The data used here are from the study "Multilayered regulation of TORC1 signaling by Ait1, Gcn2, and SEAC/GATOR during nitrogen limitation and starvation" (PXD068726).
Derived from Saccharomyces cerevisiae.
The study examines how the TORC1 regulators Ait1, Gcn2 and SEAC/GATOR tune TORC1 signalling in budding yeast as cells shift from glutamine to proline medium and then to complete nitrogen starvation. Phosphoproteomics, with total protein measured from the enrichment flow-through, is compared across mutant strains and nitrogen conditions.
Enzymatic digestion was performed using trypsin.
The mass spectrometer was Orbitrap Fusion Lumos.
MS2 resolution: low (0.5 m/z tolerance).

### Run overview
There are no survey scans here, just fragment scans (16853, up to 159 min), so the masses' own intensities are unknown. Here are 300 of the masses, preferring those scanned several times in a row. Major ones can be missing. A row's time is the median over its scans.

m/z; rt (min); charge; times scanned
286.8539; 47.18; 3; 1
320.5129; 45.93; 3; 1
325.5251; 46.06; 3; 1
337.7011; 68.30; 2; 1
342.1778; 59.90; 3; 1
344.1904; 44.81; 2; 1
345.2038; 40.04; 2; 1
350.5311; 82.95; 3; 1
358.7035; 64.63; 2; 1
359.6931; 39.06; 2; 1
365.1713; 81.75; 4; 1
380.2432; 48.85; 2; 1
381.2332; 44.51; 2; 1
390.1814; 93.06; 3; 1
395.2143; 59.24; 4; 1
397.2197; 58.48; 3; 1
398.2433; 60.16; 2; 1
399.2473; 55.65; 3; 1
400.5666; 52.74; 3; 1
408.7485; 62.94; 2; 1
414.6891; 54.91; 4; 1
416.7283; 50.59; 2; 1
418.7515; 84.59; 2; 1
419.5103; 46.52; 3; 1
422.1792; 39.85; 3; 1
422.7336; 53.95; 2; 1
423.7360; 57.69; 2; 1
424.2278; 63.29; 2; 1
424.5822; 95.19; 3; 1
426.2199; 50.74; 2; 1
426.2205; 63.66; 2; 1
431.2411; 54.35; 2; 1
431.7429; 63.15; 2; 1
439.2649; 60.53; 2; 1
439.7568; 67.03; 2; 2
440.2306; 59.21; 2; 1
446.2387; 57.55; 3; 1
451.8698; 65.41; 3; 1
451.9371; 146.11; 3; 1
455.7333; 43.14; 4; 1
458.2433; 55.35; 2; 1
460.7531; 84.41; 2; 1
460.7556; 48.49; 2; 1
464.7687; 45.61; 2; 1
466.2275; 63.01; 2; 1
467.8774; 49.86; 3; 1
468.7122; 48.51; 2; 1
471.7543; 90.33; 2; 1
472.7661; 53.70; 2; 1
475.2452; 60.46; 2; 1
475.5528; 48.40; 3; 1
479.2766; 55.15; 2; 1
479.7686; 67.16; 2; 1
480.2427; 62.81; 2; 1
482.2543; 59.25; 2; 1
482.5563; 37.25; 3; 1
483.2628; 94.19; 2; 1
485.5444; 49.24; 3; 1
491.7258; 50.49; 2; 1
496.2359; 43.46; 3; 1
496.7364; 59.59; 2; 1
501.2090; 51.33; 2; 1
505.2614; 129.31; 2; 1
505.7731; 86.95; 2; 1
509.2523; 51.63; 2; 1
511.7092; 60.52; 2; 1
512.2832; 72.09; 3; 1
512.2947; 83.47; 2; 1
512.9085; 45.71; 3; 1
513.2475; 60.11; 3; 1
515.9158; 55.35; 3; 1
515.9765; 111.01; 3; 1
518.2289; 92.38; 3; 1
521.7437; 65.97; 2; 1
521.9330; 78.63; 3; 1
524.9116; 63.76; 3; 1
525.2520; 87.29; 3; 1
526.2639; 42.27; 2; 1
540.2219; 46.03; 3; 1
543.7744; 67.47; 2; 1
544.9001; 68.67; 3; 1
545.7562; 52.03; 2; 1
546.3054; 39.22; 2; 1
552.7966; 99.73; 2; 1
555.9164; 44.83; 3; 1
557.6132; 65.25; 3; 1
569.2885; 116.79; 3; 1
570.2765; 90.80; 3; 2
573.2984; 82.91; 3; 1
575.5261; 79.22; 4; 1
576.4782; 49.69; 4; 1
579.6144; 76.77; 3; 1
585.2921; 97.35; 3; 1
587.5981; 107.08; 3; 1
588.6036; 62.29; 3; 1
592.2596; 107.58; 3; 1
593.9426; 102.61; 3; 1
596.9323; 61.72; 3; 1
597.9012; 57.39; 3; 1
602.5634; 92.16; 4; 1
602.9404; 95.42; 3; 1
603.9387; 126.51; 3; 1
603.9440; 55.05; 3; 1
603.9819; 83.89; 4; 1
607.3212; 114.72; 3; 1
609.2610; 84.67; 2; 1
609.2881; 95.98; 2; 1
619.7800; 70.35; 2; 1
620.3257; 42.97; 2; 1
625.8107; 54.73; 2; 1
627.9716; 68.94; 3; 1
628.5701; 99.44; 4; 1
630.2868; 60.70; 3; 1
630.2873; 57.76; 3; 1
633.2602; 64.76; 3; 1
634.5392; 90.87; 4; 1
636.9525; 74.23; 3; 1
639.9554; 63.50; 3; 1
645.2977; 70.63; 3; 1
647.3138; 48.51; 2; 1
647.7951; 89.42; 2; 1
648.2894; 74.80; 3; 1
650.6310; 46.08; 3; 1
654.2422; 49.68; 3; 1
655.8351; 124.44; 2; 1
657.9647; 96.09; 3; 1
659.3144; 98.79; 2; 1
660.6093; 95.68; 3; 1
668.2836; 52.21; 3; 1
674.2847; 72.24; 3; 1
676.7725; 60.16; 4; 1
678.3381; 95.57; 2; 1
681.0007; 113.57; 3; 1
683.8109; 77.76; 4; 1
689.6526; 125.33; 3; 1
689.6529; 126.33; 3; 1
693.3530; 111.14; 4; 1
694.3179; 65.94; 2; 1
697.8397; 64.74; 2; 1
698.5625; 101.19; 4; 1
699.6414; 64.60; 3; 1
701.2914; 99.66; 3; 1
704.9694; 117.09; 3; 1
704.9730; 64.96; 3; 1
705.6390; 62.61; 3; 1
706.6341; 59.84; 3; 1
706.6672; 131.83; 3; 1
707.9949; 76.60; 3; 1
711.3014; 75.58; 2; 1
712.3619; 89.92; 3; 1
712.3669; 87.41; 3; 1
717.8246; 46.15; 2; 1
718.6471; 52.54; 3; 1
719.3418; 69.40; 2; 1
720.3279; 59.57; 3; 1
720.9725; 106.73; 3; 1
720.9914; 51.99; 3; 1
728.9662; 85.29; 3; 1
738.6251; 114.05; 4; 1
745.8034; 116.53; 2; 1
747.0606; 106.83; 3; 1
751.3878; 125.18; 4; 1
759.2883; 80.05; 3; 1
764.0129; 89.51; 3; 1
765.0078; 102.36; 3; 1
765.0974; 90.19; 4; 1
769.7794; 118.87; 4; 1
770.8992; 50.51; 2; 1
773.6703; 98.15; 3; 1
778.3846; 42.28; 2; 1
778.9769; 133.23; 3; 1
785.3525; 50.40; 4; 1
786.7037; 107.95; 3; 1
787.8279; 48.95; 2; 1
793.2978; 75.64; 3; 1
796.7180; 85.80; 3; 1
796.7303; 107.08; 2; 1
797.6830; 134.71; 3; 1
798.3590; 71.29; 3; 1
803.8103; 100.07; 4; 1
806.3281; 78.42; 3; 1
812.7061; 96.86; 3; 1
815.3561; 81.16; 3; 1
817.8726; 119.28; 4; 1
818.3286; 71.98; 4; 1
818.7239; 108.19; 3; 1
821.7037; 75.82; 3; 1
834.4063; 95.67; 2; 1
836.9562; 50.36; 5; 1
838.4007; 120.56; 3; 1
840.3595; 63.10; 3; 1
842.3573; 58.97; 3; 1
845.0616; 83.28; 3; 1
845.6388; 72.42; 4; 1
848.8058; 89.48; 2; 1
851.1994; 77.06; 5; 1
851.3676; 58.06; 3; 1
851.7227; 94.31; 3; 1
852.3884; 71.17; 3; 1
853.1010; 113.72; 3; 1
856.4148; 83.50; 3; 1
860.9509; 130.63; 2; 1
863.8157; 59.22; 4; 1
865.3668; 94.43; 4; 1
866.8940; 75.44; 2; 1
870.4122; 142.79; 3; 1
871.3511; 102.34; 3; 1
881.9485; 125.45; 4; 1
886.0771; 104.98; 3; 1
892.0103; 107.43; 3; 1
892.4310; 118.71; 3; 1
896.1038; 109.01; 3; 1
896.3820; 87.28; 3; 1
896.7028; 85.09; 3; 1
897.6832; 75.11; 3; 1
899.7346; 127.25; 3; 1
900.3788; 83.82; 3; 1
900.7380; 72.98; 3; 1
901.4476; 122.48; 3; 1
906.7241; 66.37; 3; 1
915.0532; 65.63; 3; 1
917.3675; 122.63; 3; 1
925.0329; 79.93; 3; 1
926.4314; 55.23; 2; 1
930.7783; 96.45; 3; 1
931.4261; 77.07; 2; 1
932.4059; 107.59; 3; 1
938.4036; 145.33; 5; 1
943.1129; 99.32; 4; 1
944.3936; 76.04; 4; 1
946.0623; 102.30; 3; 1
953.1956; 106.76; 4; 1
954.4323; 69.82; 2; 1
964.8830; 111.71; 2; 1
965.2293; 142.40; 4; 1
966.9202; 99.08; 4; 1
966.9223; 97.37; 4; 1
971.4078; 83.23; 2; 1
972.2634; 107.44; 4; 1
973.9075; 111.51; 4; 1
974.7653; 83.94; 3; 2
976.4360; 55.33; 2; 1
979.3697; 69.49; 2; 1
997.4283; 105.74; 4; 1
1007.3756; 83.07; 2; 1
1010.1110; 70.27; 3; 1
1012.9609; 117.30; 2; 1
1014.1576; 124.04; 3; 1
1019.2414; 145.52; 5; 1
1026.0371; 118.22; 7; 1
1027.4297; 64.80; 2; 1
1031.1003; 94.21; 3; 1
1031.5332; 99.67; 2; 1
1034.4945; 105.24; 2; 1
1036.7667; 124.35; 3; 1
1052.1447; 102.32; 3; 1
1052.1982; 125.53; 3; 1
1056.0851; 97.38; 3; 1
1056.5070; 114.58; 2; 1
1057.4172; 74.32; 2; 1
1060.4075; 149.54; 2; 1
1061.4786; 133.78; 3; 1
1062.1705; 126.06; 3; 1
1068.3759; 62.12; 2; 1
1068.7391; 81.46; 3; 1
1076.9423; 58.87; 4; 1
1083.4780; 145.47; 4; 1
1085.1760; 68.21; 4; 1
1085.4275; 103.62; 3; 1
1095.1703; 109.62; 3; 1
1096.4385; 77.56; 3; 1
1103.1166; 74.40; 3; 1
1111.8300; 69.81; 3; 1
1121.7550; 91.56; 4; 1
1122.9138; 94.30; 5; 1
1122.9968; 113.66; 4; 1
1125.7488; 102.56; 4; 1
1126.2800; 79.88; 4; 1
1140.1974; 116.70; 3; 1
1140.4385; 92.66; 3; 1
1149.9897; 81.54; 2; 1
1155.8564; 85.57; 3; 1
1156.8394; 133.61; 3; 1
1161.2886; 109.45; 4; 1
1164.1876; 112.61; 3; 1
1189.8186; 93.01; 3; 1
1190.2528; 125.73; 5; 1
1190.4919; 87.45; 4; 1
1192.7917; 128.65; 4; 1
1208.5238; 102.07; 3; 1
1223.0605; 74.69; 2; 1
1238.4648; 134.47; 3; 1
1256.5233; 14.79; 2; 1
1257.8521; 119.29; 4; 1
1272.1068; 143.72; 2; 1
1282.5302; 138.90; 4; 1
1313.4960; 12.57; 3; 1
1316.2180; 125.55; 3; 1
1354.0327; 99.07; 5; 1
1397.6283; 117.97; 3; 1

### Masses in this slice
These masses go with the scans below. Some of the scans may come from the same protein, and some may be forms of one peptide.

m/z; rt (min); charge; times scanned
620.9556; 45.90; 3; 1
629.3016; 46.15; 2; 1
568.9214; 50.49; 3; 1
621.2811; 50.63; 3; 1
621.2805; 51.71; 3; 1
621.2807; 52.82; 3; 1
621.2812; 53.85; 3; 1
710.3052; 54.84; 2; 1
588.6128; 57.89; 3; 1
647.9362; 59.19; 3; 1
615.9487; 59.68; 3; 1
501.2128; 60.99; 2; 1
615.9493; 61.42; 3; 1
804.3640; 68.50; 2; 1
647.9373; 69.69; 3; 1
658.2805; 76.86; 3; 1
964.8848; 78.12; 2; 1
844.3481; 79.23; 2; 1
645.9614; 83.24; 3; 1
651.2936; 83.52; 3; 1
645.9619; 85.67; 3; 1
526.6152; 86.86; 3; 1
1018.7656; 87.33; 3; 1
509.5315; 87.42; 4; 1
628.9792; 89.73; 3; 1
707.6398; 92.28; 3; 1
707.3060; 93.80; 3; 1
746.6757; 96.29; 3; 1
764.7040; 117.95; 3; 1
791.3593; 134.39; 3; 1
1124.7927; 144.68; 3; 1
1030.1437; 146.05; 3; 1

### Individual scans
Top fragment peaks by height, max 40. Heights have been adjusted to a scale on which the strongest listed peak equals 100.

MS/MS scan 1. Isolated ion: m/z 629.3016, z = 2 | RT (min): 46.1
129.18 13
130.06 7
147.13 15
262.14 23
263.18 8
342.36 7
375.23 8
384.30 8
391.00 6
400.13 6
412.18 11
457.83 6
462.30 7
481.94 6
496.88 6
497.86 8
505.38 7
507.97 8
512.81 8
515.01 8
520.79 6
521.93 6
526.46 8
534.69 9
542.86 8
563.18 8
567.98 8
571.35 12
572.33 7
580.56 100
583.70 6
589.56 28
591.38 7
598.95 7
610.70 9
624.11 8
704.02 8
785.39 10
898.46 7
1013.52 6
Leading candidate: RASS[+79.9663]AAATSIDK (prob. 65%); else RAS[+79.9663]SAAATSIDK (prob. 35%)
Protein: Phosphatidic acid phosphohydrolase 1 (PAH1, P32567)
Peak assignments (top candidate):
a1 or y1-H2O: 129.18
y1: 147.13
y2: 262.14
y3: 375.23
b4-H3PO4: 384.30
y4: 462.30
b6-H3PO4: 526.46
y5: 563.18
p-H3PO4²⁺: 580.56
b6: 624.11
b9-H3PO4: 785.39
b10-H3PO4: 898.46
b11-H3PO4: 1013.52

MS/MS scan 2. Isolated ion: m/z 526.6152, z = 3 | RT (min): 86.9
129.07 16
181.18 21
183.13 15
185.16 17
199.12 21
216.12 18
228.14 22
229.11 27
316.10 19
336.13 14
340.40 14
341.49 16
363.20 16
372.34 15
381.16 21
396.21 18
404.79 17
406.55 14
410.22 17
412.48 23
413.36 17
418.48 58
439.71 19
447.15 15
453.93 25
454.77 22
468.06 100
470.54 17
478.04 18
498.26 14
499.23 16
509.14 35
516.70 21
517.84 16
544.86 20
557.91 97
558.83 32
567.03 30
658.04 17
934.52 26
Leading candidate: RRT[+79.9663]GQVGVPTISQV (prob. 85%)
Protein: Non-classical export protein 2 (NCE102, Q12207)
Peak assignments:
a1: 129.07
y2-H2O: 228.14
y2-NH3: 229.11
y3-NH3: 316.10
b5²⁺: 340.40
b3-H3PO4: 396.21
b7²⁺: 418.48
b8²⁺: 468.06
b9²⁺: 516.70
b10-H2O²⁺: 557.91
b10²⁺: 567.03
b12-H2O²⁺: 658.04
b8: 934.52

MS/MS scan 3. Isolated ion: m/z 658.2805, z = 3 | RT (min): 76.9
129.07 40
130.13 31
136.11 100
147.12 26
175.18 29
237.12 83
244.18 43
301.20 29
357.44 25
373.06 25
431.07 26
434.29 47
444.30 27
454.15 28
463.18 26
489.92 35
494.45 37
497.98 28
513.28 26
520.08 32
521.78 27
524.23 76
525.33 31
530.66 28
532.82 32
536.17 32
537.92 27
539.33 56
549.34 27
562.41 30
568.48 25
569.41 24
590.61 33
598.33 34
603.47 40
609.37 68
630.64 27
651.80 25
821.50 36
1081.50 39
Leading candidate: none found

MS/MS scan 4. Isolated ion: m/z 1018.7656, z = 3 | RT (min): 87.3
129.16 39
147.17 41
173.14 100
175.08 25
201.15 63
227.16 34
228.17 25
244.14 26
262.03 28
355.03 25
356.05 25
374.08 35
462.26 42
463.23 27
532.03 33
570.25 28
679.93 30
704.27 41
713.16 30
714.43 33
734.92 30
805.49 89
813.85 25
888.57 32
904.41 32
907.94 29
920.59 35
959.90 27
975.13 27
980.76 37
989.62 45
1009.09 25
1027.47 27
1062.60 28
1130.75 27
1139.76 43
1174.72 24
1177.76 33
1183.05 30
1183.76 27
Leading candidate: SLSSAQSSSSGPSSSS[+79.9663]EEDDSRDIESLDK (prob. 15%); else SLSSAQSSSSGPSSS[+79.9663]SEEDDSRDIESLDK (prob. 10%); else SLSSAQSSSSGPSS[+79.9663]SSEEDDSRDIESLDK (prob. 10%); else SLSSAQSSSSGPS[+79.9663]SSSEEDDSRDIESLDK (prob. 10%)
Protein: 3-hydroxy-3-methylglutaryl-coenzyme A reductase 1 (HMG1, P12683), if the peptide is right
Peak assignments (top candidate):
y1-H2O: 129.16
y1: 147.17
a2: 173.14
b2: 201.15
y2-H2O: 244.14
y2: 262.03
y4: 462.26
y9²⁺: 532.03
y6: 704.27
b10-H2O: 904.41
y9: 1062.60
y10: 1177.76
b24-H3PO4²⁺: 1183.76

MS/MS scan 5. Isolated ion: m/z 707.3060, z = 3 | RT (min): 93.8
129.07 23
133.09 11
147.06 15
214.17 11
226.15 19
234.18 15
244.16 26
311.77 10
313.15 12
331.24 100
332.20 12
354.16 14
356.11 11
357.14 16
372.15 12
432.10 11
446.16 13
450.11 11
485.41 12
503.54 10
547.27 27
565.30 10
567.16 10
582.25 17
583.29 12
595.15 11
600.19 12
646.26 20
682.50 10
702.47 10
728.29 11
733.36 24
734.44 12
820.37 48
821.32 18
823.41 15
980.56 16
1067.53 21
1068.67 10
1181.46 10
Leading candidate: SS[+79.9663]SQLDQLNSC[+57.0215]SSVTDPSK (prob. 40%); else SSS[+79.9663]QLDQLNSC[+57.0215]SSVTDPSK (prob. 35%); else S[+79.9663]SSQLDQLNSC[+57.0215]SSVTDPSK (prob. 25%)
Protein: Serine/threonine-protein kinase SCH9 (SCH9, P11792)
Peak assignments (top candidate):
y1-H2O: 129.07
y1: 147.06
y2: 234.18
b3-H3PO4: 244.16
y3-H2O: 313.15
y3: 331.24
b4-H3PO4: 372.15
y4: 446.16
y5: 547.27
b5-H2O: 565.30
b6-H3PO4: 600.19
y6: 646.26
b7-H3PO4: 728.29
y7: 733.36
y7+i: 734.44
y8: 820.37
y8+i: 821.32
y9: 980.56
y10: 1067.53
y10+i: 1068.67
y11: 1181.46

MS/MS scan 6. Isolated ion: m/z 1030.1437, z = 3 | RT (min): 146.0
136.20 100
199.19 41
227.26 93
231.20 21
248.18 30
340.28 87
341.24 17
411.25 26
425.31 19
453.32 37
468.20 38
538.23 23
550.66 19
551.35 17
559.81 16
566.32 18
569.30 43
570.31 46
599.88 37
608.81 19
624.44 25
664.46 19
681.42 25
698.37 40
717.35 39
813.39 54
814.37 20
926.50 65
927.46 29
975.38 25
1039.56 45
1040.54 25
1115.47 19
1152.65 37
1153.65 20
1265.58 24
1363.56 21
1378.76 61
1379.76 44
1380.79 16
Leading candidate: DRT[+79.9663]NTFC[+57.0215]GTTEYLAPELLLDETGYTK (prob. 55%); else DRTNT[+79.9663]FC[+57.0215]GTTEYLAPELLLDETGYTK (prob. 40%)
Protein: Serine/threonine-protein kinase SCH9 (SCH9, P11792)
Peak assignments (top candidate):
imm(Y): 136.20
b3²⁺: 227.26
y2-NH3: 231.20
y2: 248.18
y3: 411.25
a3: 425.31
b3: 453.32
y4: 468.20
y5-H2O: 551.35
y5: 569.30
b5-H3PO4: 570.31
b10-H2O²⁺: 608.81
y6: 698.37
b6-H3PO4: 717.35
y7: 813.39
y7+i: 814.37
y8: 926.50
y8+i: 927.46
b7: 975.38
y9: 1039.56
y9+i: 1040.54
b9-H2O: 1115.47
y10: 1152.65
y10+i: 1153.65
b11-H3PO4: 1265.58
b11: 1363.56
y12: 1378.76
y12+i: 1379.76

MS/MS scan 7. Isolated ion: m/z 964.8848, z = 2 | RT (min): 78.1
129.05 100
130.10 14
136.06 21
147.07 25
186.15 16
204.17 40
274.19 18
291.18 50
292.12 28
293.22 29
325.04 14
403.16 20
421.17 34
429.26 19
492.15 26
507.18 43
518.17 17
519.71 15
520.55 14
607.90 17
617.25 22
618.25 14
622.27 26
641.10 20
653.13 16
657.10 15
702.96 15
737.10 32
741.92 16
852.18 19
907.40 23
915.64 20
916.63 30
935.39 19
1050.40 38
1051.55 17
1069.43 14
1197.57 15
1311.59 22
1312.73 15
Leading candidate: KYEVNFDT[+79.9663]DDDTDSGK (prob. 99%)
Protein: Protein BCP1 (BCP1, Q06338)
Peak assignments:
y1-H2O: 129.05
imm(Y): 136.06
y1: 147.07
y2-H2O: 186.15
y2: 204.17
b2-H2O or y3-NH3: 274.19
y3: 291.18
b2: 292.12
b3-H2O: 403.16
b3: 421.17
a4: 492.15
y5: 507.18
b5-NH3: 617.25
y6: 622.27
y7: 737.10
y8: 852.18
y9-H3PO4: 935.39
y10-H3PO4: 1050.40
y10-H3PO4+i: 1051.55
y12-H3PO4: 1311.59
y12-H3PO4+i: 1312.73

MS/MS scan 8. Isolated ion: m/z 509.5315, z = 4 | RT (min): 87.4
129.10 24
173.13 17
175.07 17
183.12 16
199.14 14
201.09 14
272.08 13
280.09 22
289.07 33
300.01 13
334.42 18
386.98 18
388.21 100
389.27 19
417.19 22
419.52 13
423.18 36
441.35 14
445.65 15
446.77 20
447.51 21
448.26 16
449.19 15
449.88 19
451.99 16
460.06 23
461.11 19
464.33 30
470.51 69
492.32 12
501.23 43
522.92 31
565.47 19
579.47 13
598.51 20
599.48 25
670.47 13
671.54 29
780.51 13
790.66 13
Leading candidate: AAHTSKPTIHLLS[+79.9663]PIVNR (prob. 98%)
Protein: Monopolin complex subunit LRS4 (LRS4, Q04087)
Peak assignments:
y1: 175.07
y2-NH3: 272.08
b3: 280.09
y2: 289.07
y3: 388.21
y3+i: 389.27
y4: 501.23
b10²⁺: 522.92
b11²⁺: 579.47
b13-H3PO4²⁺: 670.47
y7-H3PO4: 780.51

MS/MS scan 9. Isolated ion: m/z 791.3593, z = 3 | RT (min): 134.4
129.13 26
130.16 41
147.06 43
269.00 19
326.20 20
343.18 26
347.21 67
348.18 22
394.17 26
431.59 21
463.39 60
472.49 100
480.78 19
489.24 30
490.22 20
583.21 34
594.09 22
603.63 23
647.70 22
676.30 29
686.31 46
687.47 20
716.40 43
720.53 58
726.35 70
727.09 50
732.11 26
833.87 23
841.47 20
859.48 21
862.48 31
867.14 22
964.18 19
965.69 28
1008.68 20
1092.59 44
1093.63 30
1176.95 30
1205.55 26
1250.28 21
Leading candidate: ERSSS[+79.9663]FIS[+79.9663]ILDDETRDTLK (prob. 30%); else ERSS[+79.9663]SFIS[+79.9663]ILDDETRDTLK (prob. 25%); else ERS[+79.9663]SSFIS[+79.9663]ILDDETRDTLK (prob. 25%)
Protein: Uridine kinase (URK1, P27515), if the peptide is right
Peak assignments (top candidate):
y1-H2O: 129.13
y1: 147.06
b2-NH3: 269.00
y3-H2O: 343.18
y12-H3PO4³⁺: 463.39
y8²⁺: 489.24
y10²⁺: 603.63
b6-H3PO4: 676.30
y7: 862.48
y9: 1092.59
y9+i: 1093.63
y10: 1205.55

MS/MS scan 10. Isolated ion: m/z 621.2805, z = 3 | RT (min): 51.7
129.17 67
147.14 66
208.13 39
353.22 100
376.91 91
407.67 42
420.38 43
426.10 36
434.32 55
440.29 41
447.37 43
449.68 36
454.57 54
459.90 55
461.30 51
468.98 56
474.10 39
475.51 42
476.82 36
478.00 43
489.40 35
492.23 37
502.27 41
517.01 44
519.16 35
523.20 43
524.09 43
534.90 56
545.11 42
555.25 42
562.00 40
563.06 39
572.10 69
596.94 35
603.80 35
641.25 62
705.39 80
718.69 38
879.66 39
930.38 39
Leading candidate: RLSTSSS[+79.9663]PSSSPM[+15.9949]SAQR (prob. 45%); else RLSTSS[+79.9663]SPSSSPM[+15.9949]SAQR (prob. 15%); else RLSTSSSPSSS[+79.9663]PM[+15.9949]SAQR (prob. 10%)
Protein: Protein phosphatase type 2A regulatory subunit RTS3 (RTS3, P53289), if the peptide is right
Peak assignments (top candidate):
a1: 129.17
y4: 461.30
b9²⁺: 492.23
y6: 705.39

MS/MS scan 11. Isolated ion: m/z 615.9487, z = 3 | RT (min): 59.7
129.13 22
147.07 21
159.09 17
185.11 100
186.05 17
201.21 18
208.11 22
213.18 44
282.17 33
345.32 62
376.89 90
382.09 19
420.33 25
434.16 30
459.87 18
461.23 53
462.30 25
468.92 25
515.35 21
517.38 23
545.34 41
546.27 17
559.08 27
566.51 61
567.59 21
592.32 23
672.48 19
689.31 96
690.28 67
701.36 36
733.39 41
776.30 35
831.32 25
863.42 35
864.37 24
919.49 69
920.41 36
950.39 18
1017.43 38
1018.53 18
Leading candidate: RLSTSSS[+79.9663]PSSSPMSAQR (prob. 55%); else RLSTSS[+79.9663]SPSSSPMSAQR (prob. 30%); else RLS[+79.9663]TSSSPSSSPMSAQR (prob. 5%)
Protein: Protein phosphatase type 2A regulatory subunit RTS3 (RTS3, P53289)
Peak assignments (top candidate):
a1: 129.13
y6²⁺: 345.32
y4: 461.23
y10-H2O²⁺: 515.35
a5: 517.38
b5: 545.34
b5+i: 546.27
y11-H3PO4²⁺: 559.08
y5: 592.32
y6: 689.31
b7-H3PO4: 701.36
y7: 776.30
y8: 863.42
y8+i: 864.37
y9: 950.39

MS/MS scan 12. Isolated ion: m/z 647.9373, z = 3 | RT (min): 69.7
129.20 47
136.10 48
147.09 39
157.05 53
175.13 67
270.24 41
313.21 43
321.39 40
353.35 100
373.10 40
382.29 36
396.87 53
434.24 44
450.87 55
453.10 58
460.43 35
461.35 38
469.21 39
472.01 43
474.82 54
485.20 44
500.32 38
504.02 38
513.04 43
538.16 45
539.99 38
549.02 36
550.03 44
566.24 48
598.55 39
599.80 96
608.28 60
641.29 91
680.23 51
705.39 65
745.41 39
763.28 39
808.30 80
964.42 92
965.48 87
Leading candidate: RLSTSSS[+79.9663]PSSS[+79.9663]PM[+15.9949]SAQR (prob. 20%); else RLSTSS[+79.9663]S[+79.9663]PSSSPM[+15.9949]SAQR (prob. 10%); else RLS[+79.9663]TSSS[+79.9663]PSSSPM[+15.9949]SAQR (prob. 5%); else RLSTSS[+79.9663]SPSSS[+79.9663]PM[+15.9949]SAQR (prob. 5%)
Protein: Protein phosphatase type 2A regulatory subunit RTS3 (RTS3, P53289), if the peptide is right
Peak assignments (top candidate):
a1: 129.20
y1: 175.13
b2: 270.24
y4: 461.35
y5: 608.28
y6: 705.39

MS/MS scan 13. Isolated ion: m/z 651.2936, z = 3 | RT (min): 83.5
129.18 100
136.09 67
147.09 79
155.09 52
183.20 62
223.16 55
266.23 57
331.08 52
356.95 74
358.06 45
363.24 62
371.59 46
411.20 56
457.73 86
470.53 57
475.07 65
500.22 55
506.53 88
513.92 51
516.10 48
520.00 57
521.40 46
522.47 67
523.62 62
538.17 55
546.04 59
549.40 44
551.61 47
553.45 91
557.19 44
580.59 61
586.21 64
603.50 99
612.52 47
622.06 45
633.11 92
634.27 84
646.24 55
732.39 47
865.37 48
Leading candidate: HQPMM[+15.9949]TATPLS[+79.9663]PAM[+15.9949]QAK (prob. 55%); else HQPM[+15.9949]MTATPLS[+79.9663]PAM[+15.9949]QAK (prob. 30%); else HQPM[+15.9949]MTAT[+79.9663]PLSPAM[+15.9949]QAK (prob. 10%)
Protein: Serine/threonine-protein kinase SCH9 (SCH9, P11792)
Peak assignments (top candidate):
y1-H2O: 129.18
y1: 147.09
b2: 266.23
b3: 363.24
b8²⁺: 457.73
b9²⁺: 506.53
y9²⁺: 520.00
b11²⁺ or b12-H3PO4²⁺: 646.24

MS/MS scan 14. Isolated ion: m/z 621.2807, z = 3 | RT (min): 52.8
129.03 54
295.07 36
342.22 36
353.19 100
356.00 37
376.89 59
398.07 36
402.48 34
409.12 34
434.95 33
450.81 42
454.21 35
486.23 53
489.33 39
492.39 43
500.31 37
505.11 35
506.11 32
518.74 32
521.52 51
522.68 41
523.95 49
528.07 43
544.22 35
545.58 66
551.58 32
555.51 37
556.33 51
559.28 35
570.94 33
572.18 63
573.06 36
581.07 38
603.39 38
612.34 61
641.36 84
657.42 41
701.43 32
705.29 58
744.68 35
Leading candidate: RLSTSSS[+79.9663]PSSSPM[+15.9949]SAQR (prob. 30%); else RLSTSSSPSSS[+79.9663]PM[+15.9949]SAQR (prob. 25%); else RLSTSS[+79.9663]SPSSSPM[+15.9949]SAQR (prob. 10%); else RLSTSSSPSS[+79.9663]SPM[+15.9949]SAQR (prob. 5%)
Protein: Protein phosphatase type 2A regulatory subunit RTS3 (RTS3, P53289), if the peptide is right
Peak assignments (top candidate):
a1: 129.03
b9²⁺: 492.39
b13²⁺ or b7-H3PO4: 701.43
y6: 705.29

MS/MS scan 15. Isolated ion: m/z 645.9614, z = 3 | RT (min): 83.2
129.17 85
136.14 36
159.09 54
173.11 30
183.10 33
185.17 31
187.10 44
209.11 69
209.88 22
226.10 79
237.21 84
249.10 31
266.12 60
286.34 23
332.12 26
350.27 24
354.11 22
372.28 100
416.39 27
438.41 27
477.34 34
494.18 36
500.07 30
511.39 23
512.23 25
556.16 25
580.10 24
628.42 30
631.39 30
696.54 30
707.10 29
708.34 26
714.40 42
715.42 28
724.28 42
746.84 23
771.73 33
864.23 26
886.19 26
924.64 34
Leading candidate: HQPMM[+15.9949]TATPLS[+79.9663]PAMQAK (prob. 60%); else HQPMM[+15.9949]TAT[+79.9663]PLSPAMQAK (prob. 15%); else HQPM[+15.9949]MTATPLS[+79.9663]PAMQAK (prob. 10%)
Protein: Serine/threonine-protein kinase SCH9 (SCH9, P11792)
Peak assignments (top candidate):
y1-H2O: 129.17
b2: 266.12
y4: 477.34
b4: 494.18
y9²⁺: 512.23
y7-H3PO4: 714.40
b6-H2O: 724.28
b14-H3PO4²⁺: 746.84

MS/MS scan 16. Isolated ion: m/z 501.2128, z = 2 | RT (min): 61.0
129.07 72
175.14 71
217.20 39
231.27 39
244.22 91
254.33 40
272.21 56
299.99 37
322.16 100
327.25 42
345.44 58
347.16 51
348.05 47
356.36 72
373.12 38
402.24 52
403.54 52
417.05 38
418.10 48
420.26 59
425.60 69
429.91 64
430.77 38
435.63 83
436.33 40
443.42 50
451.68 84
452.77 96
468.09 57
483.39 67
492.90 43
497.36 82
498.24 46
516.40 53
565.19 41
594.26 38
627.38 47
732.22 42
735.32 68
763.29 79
Leading candidate: no peptide assigned

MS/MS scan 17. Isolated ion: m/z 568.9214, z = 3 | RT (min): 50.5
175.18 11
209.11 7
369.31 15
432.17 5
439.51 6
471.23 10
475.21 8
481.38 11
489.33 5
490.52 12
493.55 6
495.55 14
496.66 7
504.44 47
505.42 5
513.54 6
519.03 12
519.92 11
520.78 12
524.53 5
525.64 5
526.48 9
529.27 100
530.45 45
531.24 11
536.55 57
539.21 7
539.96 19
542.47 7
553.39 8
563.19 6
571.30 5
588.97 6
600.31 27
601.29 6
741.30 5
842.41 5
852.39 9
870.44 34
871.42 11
Leading candidate: ERESS[+79.9663]IGEHAPGAER (prob. 55%); else ERES[+79.9663]SIGEHAPGAER (prob. 45%)
Protein: Inhibitor of glycogen debranching 1 (IGD1, P43598)
Peak assignments (top candidate):
y1: 175.18
y7²⁺ or b9³⁺: 369.31
y4: 432.17
b9-H3PO4²⁺: 504.44
y10²⁺: 519.03
y5: 529.27
y5+i: 530.45
p-H3PO4³⁺: 536.55
b10-H3PO4²⁺: 539.96
b9²⁺ or y11-H3PO4²⁺: 553.39
p-H2O³⁺: 563.19
b5-H3PO4: 571.30
y6: 600.31
y6+i: 601.29
b7-H3PO4: 741.30
b8-H3PO4: 870.44
b8-H3PO4+i: 871.42

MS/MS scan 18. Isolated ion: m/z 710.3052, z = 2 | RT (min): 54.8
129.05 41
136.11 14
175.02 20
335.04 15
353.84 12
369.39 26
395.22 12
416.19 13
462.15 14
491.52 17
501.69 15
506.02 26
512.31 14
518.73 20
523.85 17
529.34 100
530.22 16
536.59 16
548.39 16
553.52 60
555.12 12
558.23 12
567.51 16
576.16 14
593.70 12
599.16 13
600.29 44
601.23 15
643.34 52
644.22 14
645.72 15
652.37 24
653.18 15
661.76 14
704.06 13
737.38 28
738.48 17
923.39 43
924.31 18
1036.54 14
Leading candidate: ESS[+79.9663]IGEHAPGAER (prob. 60%); else ES[+79.9663]SIGEHAPGAER (prob. 40%)
Protein: Inhibitor of glycogen debranching 1 (IGD1, P43598)
Peak assignments (top candidate):
y1: 175.02
y7²⁺: 369.39
y9²⁺: 462.15
y5-NH3: 512.31
y10²⁺: 518.73
y5: 529.34
y5+i: 530.22
y11-H3PO4²⁺: 553.52
y6: 600.29
y6+i: 601.23
y12²⁺: 645.72
p-H3PO4²⁺: 661.76
y7: 737.38
y7+i: 738.48
y9: 923.39
y9+i: 924.31
y10: 1036.54

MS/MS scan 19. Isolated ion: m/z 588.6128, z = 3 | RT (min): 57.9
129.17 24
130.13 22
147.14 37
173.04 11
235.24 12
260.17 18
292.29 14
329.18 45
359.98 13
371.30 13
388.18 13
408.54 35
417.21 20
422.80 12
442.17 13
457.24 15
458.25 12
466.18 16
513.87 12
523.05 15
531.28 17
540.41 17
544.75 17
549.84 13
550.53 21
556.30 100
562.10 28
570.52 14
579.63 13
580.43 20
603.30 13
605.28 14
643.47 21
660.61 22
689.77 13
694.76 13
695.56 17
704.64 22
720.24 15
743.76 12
Leading candidate: RRSS[+79.9663]NYSLDGSNSLK (prob. 55%); else RRS[+79.9663]SNYSLDGSNSLK (prob. 40%)
Protein: Protein phosphatase type 2A regulatory subunit RTS3 (RTS3, P53289)
Peak assignments (top candidate):
a1 or y1-H2O: 129.17
y1: 147.14
b4-H3PO4²⁺: 235.24
y2: 260.17
b5-H3PO4²⁺: 292.29
y3-H2O: 329.18
y8²⁺ or b7-H3PO4²⁺: 417.21
b6²⁺: 422.80
b7²⁺: 466.18
b8-H2O²⁺: 513.87
b8²⁺: 523.05
b9-H3PO4²⁺ or y5-NH3: 531.28
p-H3PO4³⁺: 556.30
b9²⁺: 580.43
b11-H3PO4²⁺: 603.30
y6: 605.28
b12-H3PO4²⁺: 660.61
y7: 720.24

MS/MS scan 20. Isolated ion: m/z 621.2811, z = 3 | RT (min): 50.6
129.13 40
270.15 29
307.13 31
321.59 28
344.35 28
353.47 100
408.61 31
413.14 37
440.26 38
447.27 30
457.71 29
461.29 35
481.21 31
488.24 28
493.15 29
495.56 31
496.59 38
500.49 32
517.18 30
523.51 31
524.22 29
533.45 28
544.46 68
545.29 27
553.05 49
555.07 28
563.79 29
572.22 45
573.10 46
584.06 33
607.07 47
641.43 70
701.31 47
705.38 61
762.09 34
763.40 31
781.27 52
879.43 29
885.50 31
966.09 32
Leading candidate: RLSTSSS[+79.9663]PSSSPM[+15.9949]SAQR (prob. 35%); else RLSTSSSPSSS[+79.9663]PM[+15.9949]SAQR (prob. 20%); else RLSTSS[+79.9663]SPSSSPM[+15.9949]SAQR (prob. 15%)
Protein: Protein phosphatase type 2A regulatory subunit RTS3 (RTS3, P53289), if the peptide is right
Peak assignments (top candidate):
a1: 129.13
b2: 270.15
y4: 461.29
b13²⁺ or b7-H3PO4: 701.31
y6: 705.38
y8: 879.43

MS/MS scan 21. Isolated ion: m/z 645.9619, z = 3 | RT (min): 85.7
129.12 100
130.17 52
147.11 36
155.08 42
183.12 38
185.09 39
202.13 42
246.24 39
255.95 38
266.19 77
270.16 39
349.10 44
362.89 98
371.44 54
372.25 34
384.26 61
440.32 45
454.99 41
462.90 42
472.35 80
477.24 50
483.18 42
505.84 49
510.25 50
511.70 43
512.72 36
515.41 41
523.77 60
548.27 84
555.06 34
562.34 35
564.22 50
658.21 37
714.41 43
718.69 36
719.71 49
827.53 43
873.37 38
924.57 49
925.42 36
Leading candidate: HQPM[+15.9949]MTATPLS[+79.9663]PAMQAK (prob. 70%); else HQPMM[+15.9949]TATPLS[+79.9663]PAMQAK (prob. 25%)
Protein: Serine/threonine-protein kinase SCH9 (SCH9, P11792)
Peak assignments (top candidate):
y1-H2O: 129.12
y1: 147.11
b2: 266.19
y4: 477.24
b4: 510.25
y9²⁺: 511.70
y5: 548.27
y10²⁺: 562.34

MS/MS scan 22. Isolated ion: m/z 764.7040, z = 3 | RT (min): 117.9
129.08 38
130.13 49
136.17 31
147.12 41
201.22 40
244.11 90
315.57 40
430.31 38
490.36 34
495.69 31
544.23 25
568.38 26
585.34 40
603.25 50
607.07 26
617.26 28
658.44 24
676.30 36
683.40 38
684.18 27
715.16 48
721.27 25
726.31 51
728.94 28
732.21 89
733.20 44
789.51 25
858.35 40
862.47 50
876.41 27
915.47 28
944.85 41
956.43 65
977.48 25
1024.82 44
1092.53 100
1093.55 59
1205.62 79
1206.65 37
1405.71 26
Leading candidate: ERSSS[+79.9663]FISILDDETRDTLK (prob. 35%); else ERSS[+79.9663]SFISILDDETRDTLK (prob. 35%); else ERS[+79.9663]SSFISILDDETRDTLK (prob. 25%)
Protein: Uridine kinase (URK1, P27515)
Peak assignments (top candidate):
y1-H2O: 129.08
y1: 147.12
b9²⁺: 544.23
y10²⁺: 603.25
b11²⁺: 658.44
b6-H3PO4: 676.30
p-H3PO4³⁺: 732.21
b7-H3PO4: 789.51
y7: 862.47
b8-H3PO4: 876.41
b8-H2O: 956.43
y8: 977.48
b18-H3PO4²⁺: 1024.82
y9: 1092.53
y9+i: 1093.55
y10: 1205.62
y10+i: 1206.65
y12: 1405.71

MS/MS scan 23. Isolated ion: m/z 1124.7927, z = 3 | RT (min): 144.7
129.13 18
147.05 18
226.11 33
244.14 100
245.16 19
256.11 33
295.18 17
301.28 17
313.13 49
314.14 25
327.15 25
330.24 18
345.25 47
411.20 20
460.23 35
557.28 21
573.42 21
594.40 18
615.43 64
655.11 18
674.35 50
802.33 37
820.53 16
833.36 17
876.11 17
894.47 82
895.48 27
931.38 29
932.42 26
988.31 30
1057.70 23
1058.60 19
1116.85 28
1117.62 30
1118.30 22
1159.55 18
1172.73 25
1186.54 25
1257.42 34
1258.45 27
Leading candidate: RSS[+79.9663]PFFEGES[+79.9663]AILDDDDC[+57.0215]NYGYTLDTPK (prob. 70%); else RSS[+79.9663]PFFEGESAILDDDDC[+57.0215]NY[+79.9663]GYTLDTPK (prob. 20%); else RS[+79.9663]SPFFEGES[+79.9663]AILDDDDC[+57.0215]NYGYTLDTPK (prob. 5%)
Protein: Protein phosphatase type 2A regulatory subunit RTS3 (RTS3, P53289)
Peak assignments (top candidate):
a1 or y1-H2O: 129.13
y1: 147.05
y2-H2O or b2-H2O: 226.11
y2 or b2: 244.14
b3-H3PO4: 313.13
y3-H2O: 327.15
y3: 345.25
b3: 411.20
y4: 460.23
b5-H3PO4: 557.28
y5: 573.42
y6: 674.35
b6: 802.33
b7-H3PO4: 833.36
y8: 894.47
y8+i: 895.48
b7: 931.38
b8: 988.31
y9: 1057.70
y9+i: 1058.60
b9: 1117.62
y21-H3PO4²⁺: 1172.73
b10-H3PO4: 1186.54
b11-H3PO4: 1257.42
b11-H3PO4+i: 1258.45

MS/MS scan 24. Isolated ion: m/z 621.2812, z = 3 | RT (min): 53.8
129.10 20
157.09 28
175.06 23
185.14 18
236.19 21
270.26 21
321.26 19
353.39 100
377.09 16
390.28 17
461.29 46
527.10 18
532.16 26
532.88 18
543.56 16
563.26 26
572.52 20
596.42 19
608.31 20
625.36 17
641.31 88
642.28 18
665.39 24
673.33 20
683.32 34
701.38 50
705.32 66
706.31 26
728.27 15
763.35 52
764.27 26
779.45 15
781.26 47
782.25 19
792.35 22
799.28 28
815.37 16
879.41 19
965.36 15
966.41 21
Leading candidate: RLS[+79.9663]TSSSPSSSPM[+15.9949]SAQR (prob. 40%); else RLSTS[+79.9663]SSPSSSPM[+15.9949]SAQR (prob. 25%); else RLST[+79.9663]SSSPSSSPM[+15.9949]SAQR (prob. 15%); else RLSTSSS[+79.9663]PSSSPM[+15.9949]SAQR (prob. 10%)
Protein: Protein phosphatase type 2A regulatory subunit RTS3 (RTS3, P53289)
Peak assignments (top candidate):
a1: 129.10
y1-H2O: 157.09
y1: 175.06
b2: 270.26
y6²⁺: 353.39
y4: 461.29
y10²⁺: 532.16
y5: 608.31
b5: 625.36
b13²⁺ or b7-H3PO4: 701.38
y6: 705.32
y6+i: 706.31
b7-H2O: 781.26
y7: 792.35
b7: 799.28
y8: 879.41
b9-H2O: 965.36
y9: 966.41

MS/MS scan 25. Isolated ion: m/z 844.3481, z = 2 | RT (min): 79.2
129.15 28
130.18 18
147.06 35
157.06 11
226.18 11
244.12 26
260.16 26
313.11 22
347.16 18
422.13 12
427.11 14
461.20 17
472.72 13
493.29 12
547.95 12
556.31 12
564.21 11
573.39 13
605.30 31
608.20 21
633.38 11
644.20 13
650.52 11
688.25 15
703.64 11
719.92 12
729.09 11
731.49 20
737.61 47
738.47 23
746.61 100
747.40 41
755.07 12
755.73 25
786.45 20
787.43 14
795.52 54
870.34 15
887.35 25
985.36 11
Leading candidate: RSS[+79.9663]NYS[+79.9663]LDGSNSLK (prob. 60%); else RS[+79.9663]SNYS[+79.9663]LDGSNSLK (prob. 20%); else RSS[+79.9663]NY[+79.9663]SLDGSNSLK (prob. 5%); else RSSNY[+79.9663]S[+79.9663]LDGSNSLK (prob. 5%)
Protein: Protein phosphatase type 2A regulatory subunit RTS3 (RTS3, P53289)
Peak assignments (top candidate):
a1 or y1-H2O: 129.15
y1: 147.06
b2-H2O: 226.18
b2: 244.12
y2: 260.16
b3-H3PO4: 313.11
y3: 347.16
b4-H3PO4: 427.11
y4: 461.20
b8-H3PO4²⁺: 493.29
y10-H2O²⁺: 573.39
y6: 605.30
b5: 688.25
p-H3PO4²⁺: 795.52
b7-H3PO4: 870.34
b8-H3PO4: 985.36

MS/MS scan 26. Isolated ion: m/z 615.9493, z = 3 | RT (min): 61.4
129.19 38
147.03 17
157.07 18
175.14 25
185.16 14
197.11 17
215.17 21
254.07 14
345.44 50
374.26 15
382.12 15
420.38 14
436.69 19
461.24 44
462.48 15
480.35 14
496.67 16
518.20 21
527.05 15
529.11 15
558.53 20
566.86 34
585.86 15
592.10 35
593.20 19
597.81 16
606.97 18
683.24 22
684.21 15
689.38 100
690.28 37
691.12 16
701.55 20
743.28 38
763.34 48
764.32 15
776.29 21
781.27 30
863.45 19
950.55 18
Leading candidate: RLSTSSS[+79.9663]PSSSPMSAQR (prob. 35%); else RLS[+79.9663]TSSSPSSSPMSAQR (prob. 20%); else RLSTS[+79.9663]SSPSSSPMSAQR (prob. 15%); else RLSTSS[+79.9663]SPSSSPMSAQR (prob. 15%)
Protein: Protein phosphatase type 2A regulatory subunit RTS3 (RTS3, P53289)
Peak assignments (top candidate):
a1: 129.19
y1-H2O: 157.07
y1: 175.14
y6²⁺: 345.44
y3: 374.26
y4: 461.24
y6: 689.38
y6+i: 690.28
b15-H2O²⁺: 763.34
y7: 776.29
b7-H2O: 781.27
y8: 863.45
y9: 950.55

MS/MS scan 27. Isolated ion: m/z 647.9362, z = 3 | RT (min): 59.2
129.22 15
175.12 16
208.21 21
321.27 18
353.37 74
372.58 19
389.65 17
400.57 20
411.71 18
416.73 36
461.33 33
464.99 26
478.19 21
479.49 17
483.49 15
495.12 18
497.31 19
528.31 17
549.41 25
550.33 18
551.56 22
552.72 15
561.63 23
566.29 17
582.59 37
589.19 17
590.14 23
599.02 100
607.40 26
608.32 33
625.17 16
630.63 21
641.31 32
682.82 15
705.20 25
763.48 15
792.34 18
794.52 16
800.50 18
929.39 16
Leading candidate: RLS[+79.9663]TSSS[+79.9663]PSSSPM[+15.9949]SAQR (prob. 10%); else RLSTSSS[+79.9663]PSS[+79.9663]SPM[+15.9949]SAQR (prob. 10%); else RLSTSSS[+79.9663]PS[+79.9663]SSPM[+15.9949]SAQR (prob. 10%); else RLSTSS[+79.9663]S[+79.9663]PSSSPM[+15.9949]SAQR (prob. 10%)
Protein: Protein phosphatase type 2A regulatory subunit RTS3 (RTS3, P53289), if the peptide is right
Peak assignments (top candidate):
a1: 129.22
y1: 175.12
y6²⁺: 353.37
y4: 461.33
b9-H3PO4²⁺ or y9²⁺: 483.49
y5: 608.32
b5: 625.17
y6: 705.20
y7: 792.34

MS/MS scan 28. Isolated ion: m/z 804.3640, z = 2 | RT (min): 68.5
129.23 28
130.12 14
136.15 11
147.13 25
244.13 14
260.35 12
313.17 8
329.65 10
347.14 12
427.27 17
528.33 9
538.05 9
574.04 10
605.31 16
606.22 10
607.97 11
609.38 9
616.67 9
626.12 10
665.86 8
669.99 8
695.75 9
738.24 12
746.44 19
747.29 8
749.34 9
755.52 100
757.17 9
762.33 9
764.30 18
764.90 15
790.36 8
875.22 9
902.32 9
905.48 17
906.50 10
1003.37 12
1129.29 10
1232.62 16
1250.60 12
Leading candidate: RSS[+79.9663]NYSLDGSNSLK (prob. 55%); else RSSNYS[+79.9663]LDGSNSLK (prob. 30%); else RS[+79.9663]SNYSLDGSNSLK (prob. 10%)
Protein: Protein phosphatase type 2A regulatory subunit RTS3 (RTS3, P53289)
Peak assignments (top candidate):
a1 or y1-H2O: 129.23
imm(Y): 136.15
y1: 147.13
b2: 244.13
b3-H3PO4: 313.17
y3: 347.14
b4-H3PO4: 427.27
y6: 605.31
p-H3PO4²⁺: 755.52
b6-H2O: 757.17
b7-H3PO4: 790.36
b8-H3PO4: 905.48
b8-H3PO4+i: 906.50
b8: 1003.37
b12-H3PO4: 1250.60

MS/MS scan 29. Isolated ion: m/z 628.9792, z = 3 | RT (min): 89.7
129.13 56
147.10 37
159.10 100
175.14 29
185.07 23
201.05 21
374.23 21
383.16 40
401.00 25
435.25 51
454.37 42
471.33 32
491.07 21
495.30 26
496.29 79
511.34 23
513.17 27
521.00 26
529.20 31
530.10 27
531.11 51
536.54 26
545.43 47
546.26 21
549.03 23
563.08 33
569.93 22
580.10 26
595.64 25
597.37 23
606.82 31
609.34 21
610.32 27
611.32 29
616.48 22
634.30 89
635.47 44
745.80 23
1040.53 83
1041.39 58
Leading candidate: RLLITGS[+79.9663]SDDLAQGSSGK (prob. 50%); else RLLITGSS[+79.9663]DDLAQGSSGK (prob. 45%)
Protein: F-box protein MET30 (MET30, P39014)
Peak assignments (top candidate):
a1 or y1-H2O: 129.13
y1: 147.10
y8²⁺: 374.23
b3: 383.16
y5: 435.25
b4: 496.29
b10-H3PO4²⁺: 521.00
y6: 563.08
b10²⁺: 569.93
b5: 597.37
y12²⁺: 616.48
y7: 634.30
y7+i: 635.47
b14-NH3²⁺ or b14-H2O²⁺: 745.80
b10-H3PO4: 1040.53
b10-H3PO4+i: 1041.39

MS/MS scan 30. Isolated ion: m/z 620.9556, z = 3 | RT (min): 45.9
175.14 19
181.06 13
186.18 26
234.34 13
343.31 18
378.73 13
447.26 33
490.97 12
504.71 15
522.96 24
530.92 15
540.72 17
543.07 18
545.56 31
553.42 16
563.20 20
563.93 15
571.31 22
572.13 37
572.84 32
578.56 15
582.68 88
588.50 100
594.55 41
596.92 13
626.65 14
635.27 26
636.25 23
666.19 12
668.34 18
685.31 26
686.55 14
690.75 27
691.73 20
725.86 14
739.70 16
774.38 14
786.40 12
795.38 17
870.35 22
Leading candidate: ERESS[+79.9663]IGEHAPGAERR (prob. 55%); else ERES[+79.9663]SIGEHAPGAERR (prob. 40%)
Protein: Inhibitor of glycogen debranching 1 (IGD1, P43598)
Peak assignments (top candidate):
y1: 175.14
y7²⁺: 378.73
y8²⁺: 447.26
y10²⁺: 540.72
y15-H3PO4³⁺: 545.56
b9²⁺: 553.42
b15³⁺: 563.20
b5-H3PO4 or y5-NH3: 571.31
y11²⁺: 596.92
b12²⁺: 666.19
y6-NH3: 668.34
y6: 685.31
b8-H3PO4: 870.35

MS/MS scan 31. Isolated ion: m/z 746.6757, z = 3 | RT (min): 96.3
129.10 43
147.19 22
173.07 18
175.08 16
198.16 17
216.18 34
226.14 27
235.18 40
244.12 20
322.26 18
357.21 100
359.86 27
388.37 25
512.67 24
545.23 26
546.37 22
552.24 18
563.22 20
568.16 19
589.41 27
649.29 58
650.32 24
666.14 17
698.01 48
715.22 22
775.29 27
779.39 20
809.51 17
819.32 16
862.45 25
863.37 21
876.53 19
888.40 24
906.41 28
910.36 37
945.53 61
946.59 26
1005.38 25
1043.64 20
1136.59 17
Leading candidate: MTDPHLNTPQVSTS[+79.9663]PTFER (prob. 90%); else MTDPHLNTPQVST[+79.9663]SPTFER (prob. 10%)
Protein: Inhibitor of glycogen debranching 1 (IGD1, P43598)
Peak assignments (top candidate):
y1: 175.08
y3²⁺: 226.14
y6-H3PO4²⁺: 359.86
y4 or y9²⁺: 552.24
b10²⁺: 568.16
y5: 649.29
y5+i: 650.32
y12²⁺: 715.22
b7: 809.51
y7-H3PO4: 819.32
y15-H2O²⁺: 888.40
y8-H3PO4: 906.41
b8: 910.36
y18-H3PO4²⁺ or y9-H3PO4: 1005.38

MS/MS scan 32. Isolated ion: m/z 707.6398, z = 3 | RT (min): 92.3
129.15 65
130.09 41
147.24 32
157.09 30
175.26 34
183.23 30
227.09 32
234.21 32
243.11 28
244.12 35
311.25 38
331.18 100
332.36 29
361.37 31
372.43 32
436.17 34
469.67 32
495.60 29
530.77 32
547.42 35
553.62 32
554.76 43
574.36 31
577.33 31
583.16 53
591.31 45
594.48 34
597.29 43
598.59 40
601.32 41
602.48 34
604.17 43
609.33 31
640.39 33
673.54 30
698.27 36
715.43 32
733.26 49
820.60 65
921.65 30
Leading candidate: SSS[+79.9663]QLDQLNSC[+57.0215]SSVTDPSK at M+1 (prob. 40%); else SS[+79.9663]SQLDQLNSC[+57.0215]SSVTDPSK at M+1 (prob. 35%); else S[+79.9663]SSQLDQLNSC[+57.0215]SSVTDPSK at M+1 (prob. 15%)
Protein: Serine/threonine-protein kinase SCH9 (SCH9, P11792)
Peak assignments (top candidate):
y1-H2O: 129.15
y1: 147.24
b2: 175.26
y2: 234.21
b5-H3PO4²⁺: 243.11
b3-H3PO4: 244.12
y3: 331.18
y5: 547.42
b5: 583.16
y11²⁺: 591.31
b6: 698.27
y7: 733.26
y8: 820.60

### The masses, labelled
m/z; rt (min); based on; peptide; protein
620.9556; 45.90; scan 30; ERESS[+79.9663]IGEHAPGAERR (site uncertain); IGD1
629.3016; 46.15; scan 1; RASS[+79.9663]AAATSIDK (site uncertain); PAH1
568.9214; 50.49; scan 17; ERESS[+79.9663]IGEHAPGAER (site uncertain); IGD1
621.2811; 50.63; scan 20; RLSTSSS[+79.9663]PSSSPM[+15.9949]SAQR (only a guess); RTS3, if the peptide is right
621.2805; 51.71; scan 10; RLSTSSS[+79.9663]PSSSPM[+15.9949]SAQR (only a guess); RTS3, if the peptide is right
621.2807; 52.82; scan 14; RLSTSSS[+79.9663]PSSSPM[+15.9949]SAQR (only a guess); RTS3, if the peptide is right
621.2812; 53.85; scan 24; RLS[+79.9663]TSSSPSSSPM[+15.9949]SAQR (site uncertain); RTS3
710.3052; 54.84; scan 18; ESS[+79.9663]IGEHAPGAER (site uncertain); IGD1
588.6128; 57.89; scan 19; RRSS[+79.9663]NYSLDGSNSLK (site uncertain); RTS3
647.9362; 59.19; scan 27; RLS[+79.9663]TSSS[+79.9663]PSSSPM[+15.9949]SAQR (only a guess); RTS3, if the peptide is right
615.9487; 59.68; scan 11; RLSTSSS[+79.9663]PSSSPMSAQR (site uncertain); RTS3
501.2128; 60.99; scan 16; unlabelled; -
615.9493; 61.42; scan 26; RLSTSSS[+79.9663]PSSSPMSAQR (site uncertain); RTS3
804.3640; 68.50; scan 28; RSS[+79.9663]NYSLDGSNSLK (site uncertain); RTS3
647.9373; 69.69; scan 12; RLSTSSS[+79.9663]PSSS[+79.9663]PM[+15.9949]SAQR (only a guess); RTS3, if the peptide is right
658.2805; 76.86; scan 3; unlabelled; -
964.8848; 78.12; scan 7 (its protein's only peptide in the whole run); KYEVNFDT[+79.9663]DDDTDSGK; BCP1 (rests on one peptide)
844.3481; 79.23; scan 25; RSS[+79.9663]NYS[+79.9663]LDGSNSLK (site uncertain); RTS3
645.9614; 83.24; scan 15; HQPMM[+15.9949]TATPLS[+79.9663]PAMQAK (site uncertain); SCH9
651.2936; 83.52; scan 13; HQPMM[+15.9949]TATPLS[+79.9663]PAM[+15.9949]QAK (site uncertain); SCH9
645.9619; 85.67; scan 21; HQPM[+15.9949]MTATPLS[+79.9663]PAMQAK (site uncertain); SCH9
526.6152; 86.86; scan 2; RRT[+79.9663]GQVGVPTISQV; NCE102
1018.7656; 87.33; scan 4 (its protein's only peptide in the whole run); SLSSAQSSSSGPSSSS[+79.9663]EEDDSRDIESLDK (only a guess); HMG1, if the peptide is right (rests on one peptide)
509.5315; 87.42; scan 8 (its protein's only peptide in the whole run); AAHTSKPTIHLLS[+79.9663]PIVNR; LRS4 (rests on one peptide)
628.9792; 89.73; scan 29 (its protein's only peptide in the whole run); RLLITGS[+79.9663]SDDLAQGSSGK (site uncertain); MET30 (rests on one peptide)
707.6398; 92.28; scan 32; SSS[+79.9663]QLDQLNSC[+57.0215]SSVTDPSK at M+1 (site uncertain); SCH9
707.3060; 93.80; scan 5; SS[+79.9663]SQLDQLNSC[+57.0215]SSVTDPSK (site uncertain); SCH9
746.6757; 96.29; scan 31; MTDPHLNTPQVSTS[+79.9663]PTFER (site uncertain); IGD1
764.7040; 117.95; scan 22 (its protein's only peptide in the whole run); ERSSS[+79.9663]FISILDDETRDTLK (site uncertain); URK1 (rests on one peptide)
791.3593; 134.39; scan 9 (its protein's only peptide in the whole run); ERSSS[+79.9663]FIS[+79.9663]ILDDETRDTLK (only a guess); URK1, if the peptide is right (rests on one peptide)
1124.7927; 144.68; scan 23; RSS[+79.9663]PFFEGES[+79.9663]AILDDDDC[+57.0215]NYGYTLDTPK (site uncertain); RTS3
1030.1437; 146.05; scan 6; DRT[+79.9663]NTFC[+57.0215]GTTEYLAPELLLDETGYTK (site uncertain); SCH9

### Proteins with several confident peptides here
- Scans 5, 6, 13, 15, 21 and 32: 3 peptides of Serine/threonine-protein kinase SCH9 (SCH9, P11792). These scans cover residues 288-306, 566-591 and 716-732 of its 824 residues.
- Scans 11, 19, 23, 24, 25, 26 and 28: 4 peptides of Protein phosphatase type 2A regulatory subunit RTS3 (RTS3, P53289). These scans cover residues 45-61, 109-136 and 235-249 of its 263 residues. Scans 10, 12, 14, 20 and 27 may belong here too.
- Scans 17, 18, 30 and 31: 4 peptides of Inhibitor of glycogen debranching 1 (IGD1, P43598). These scans cover residues 1-19 and 79-94 of its 195 residues.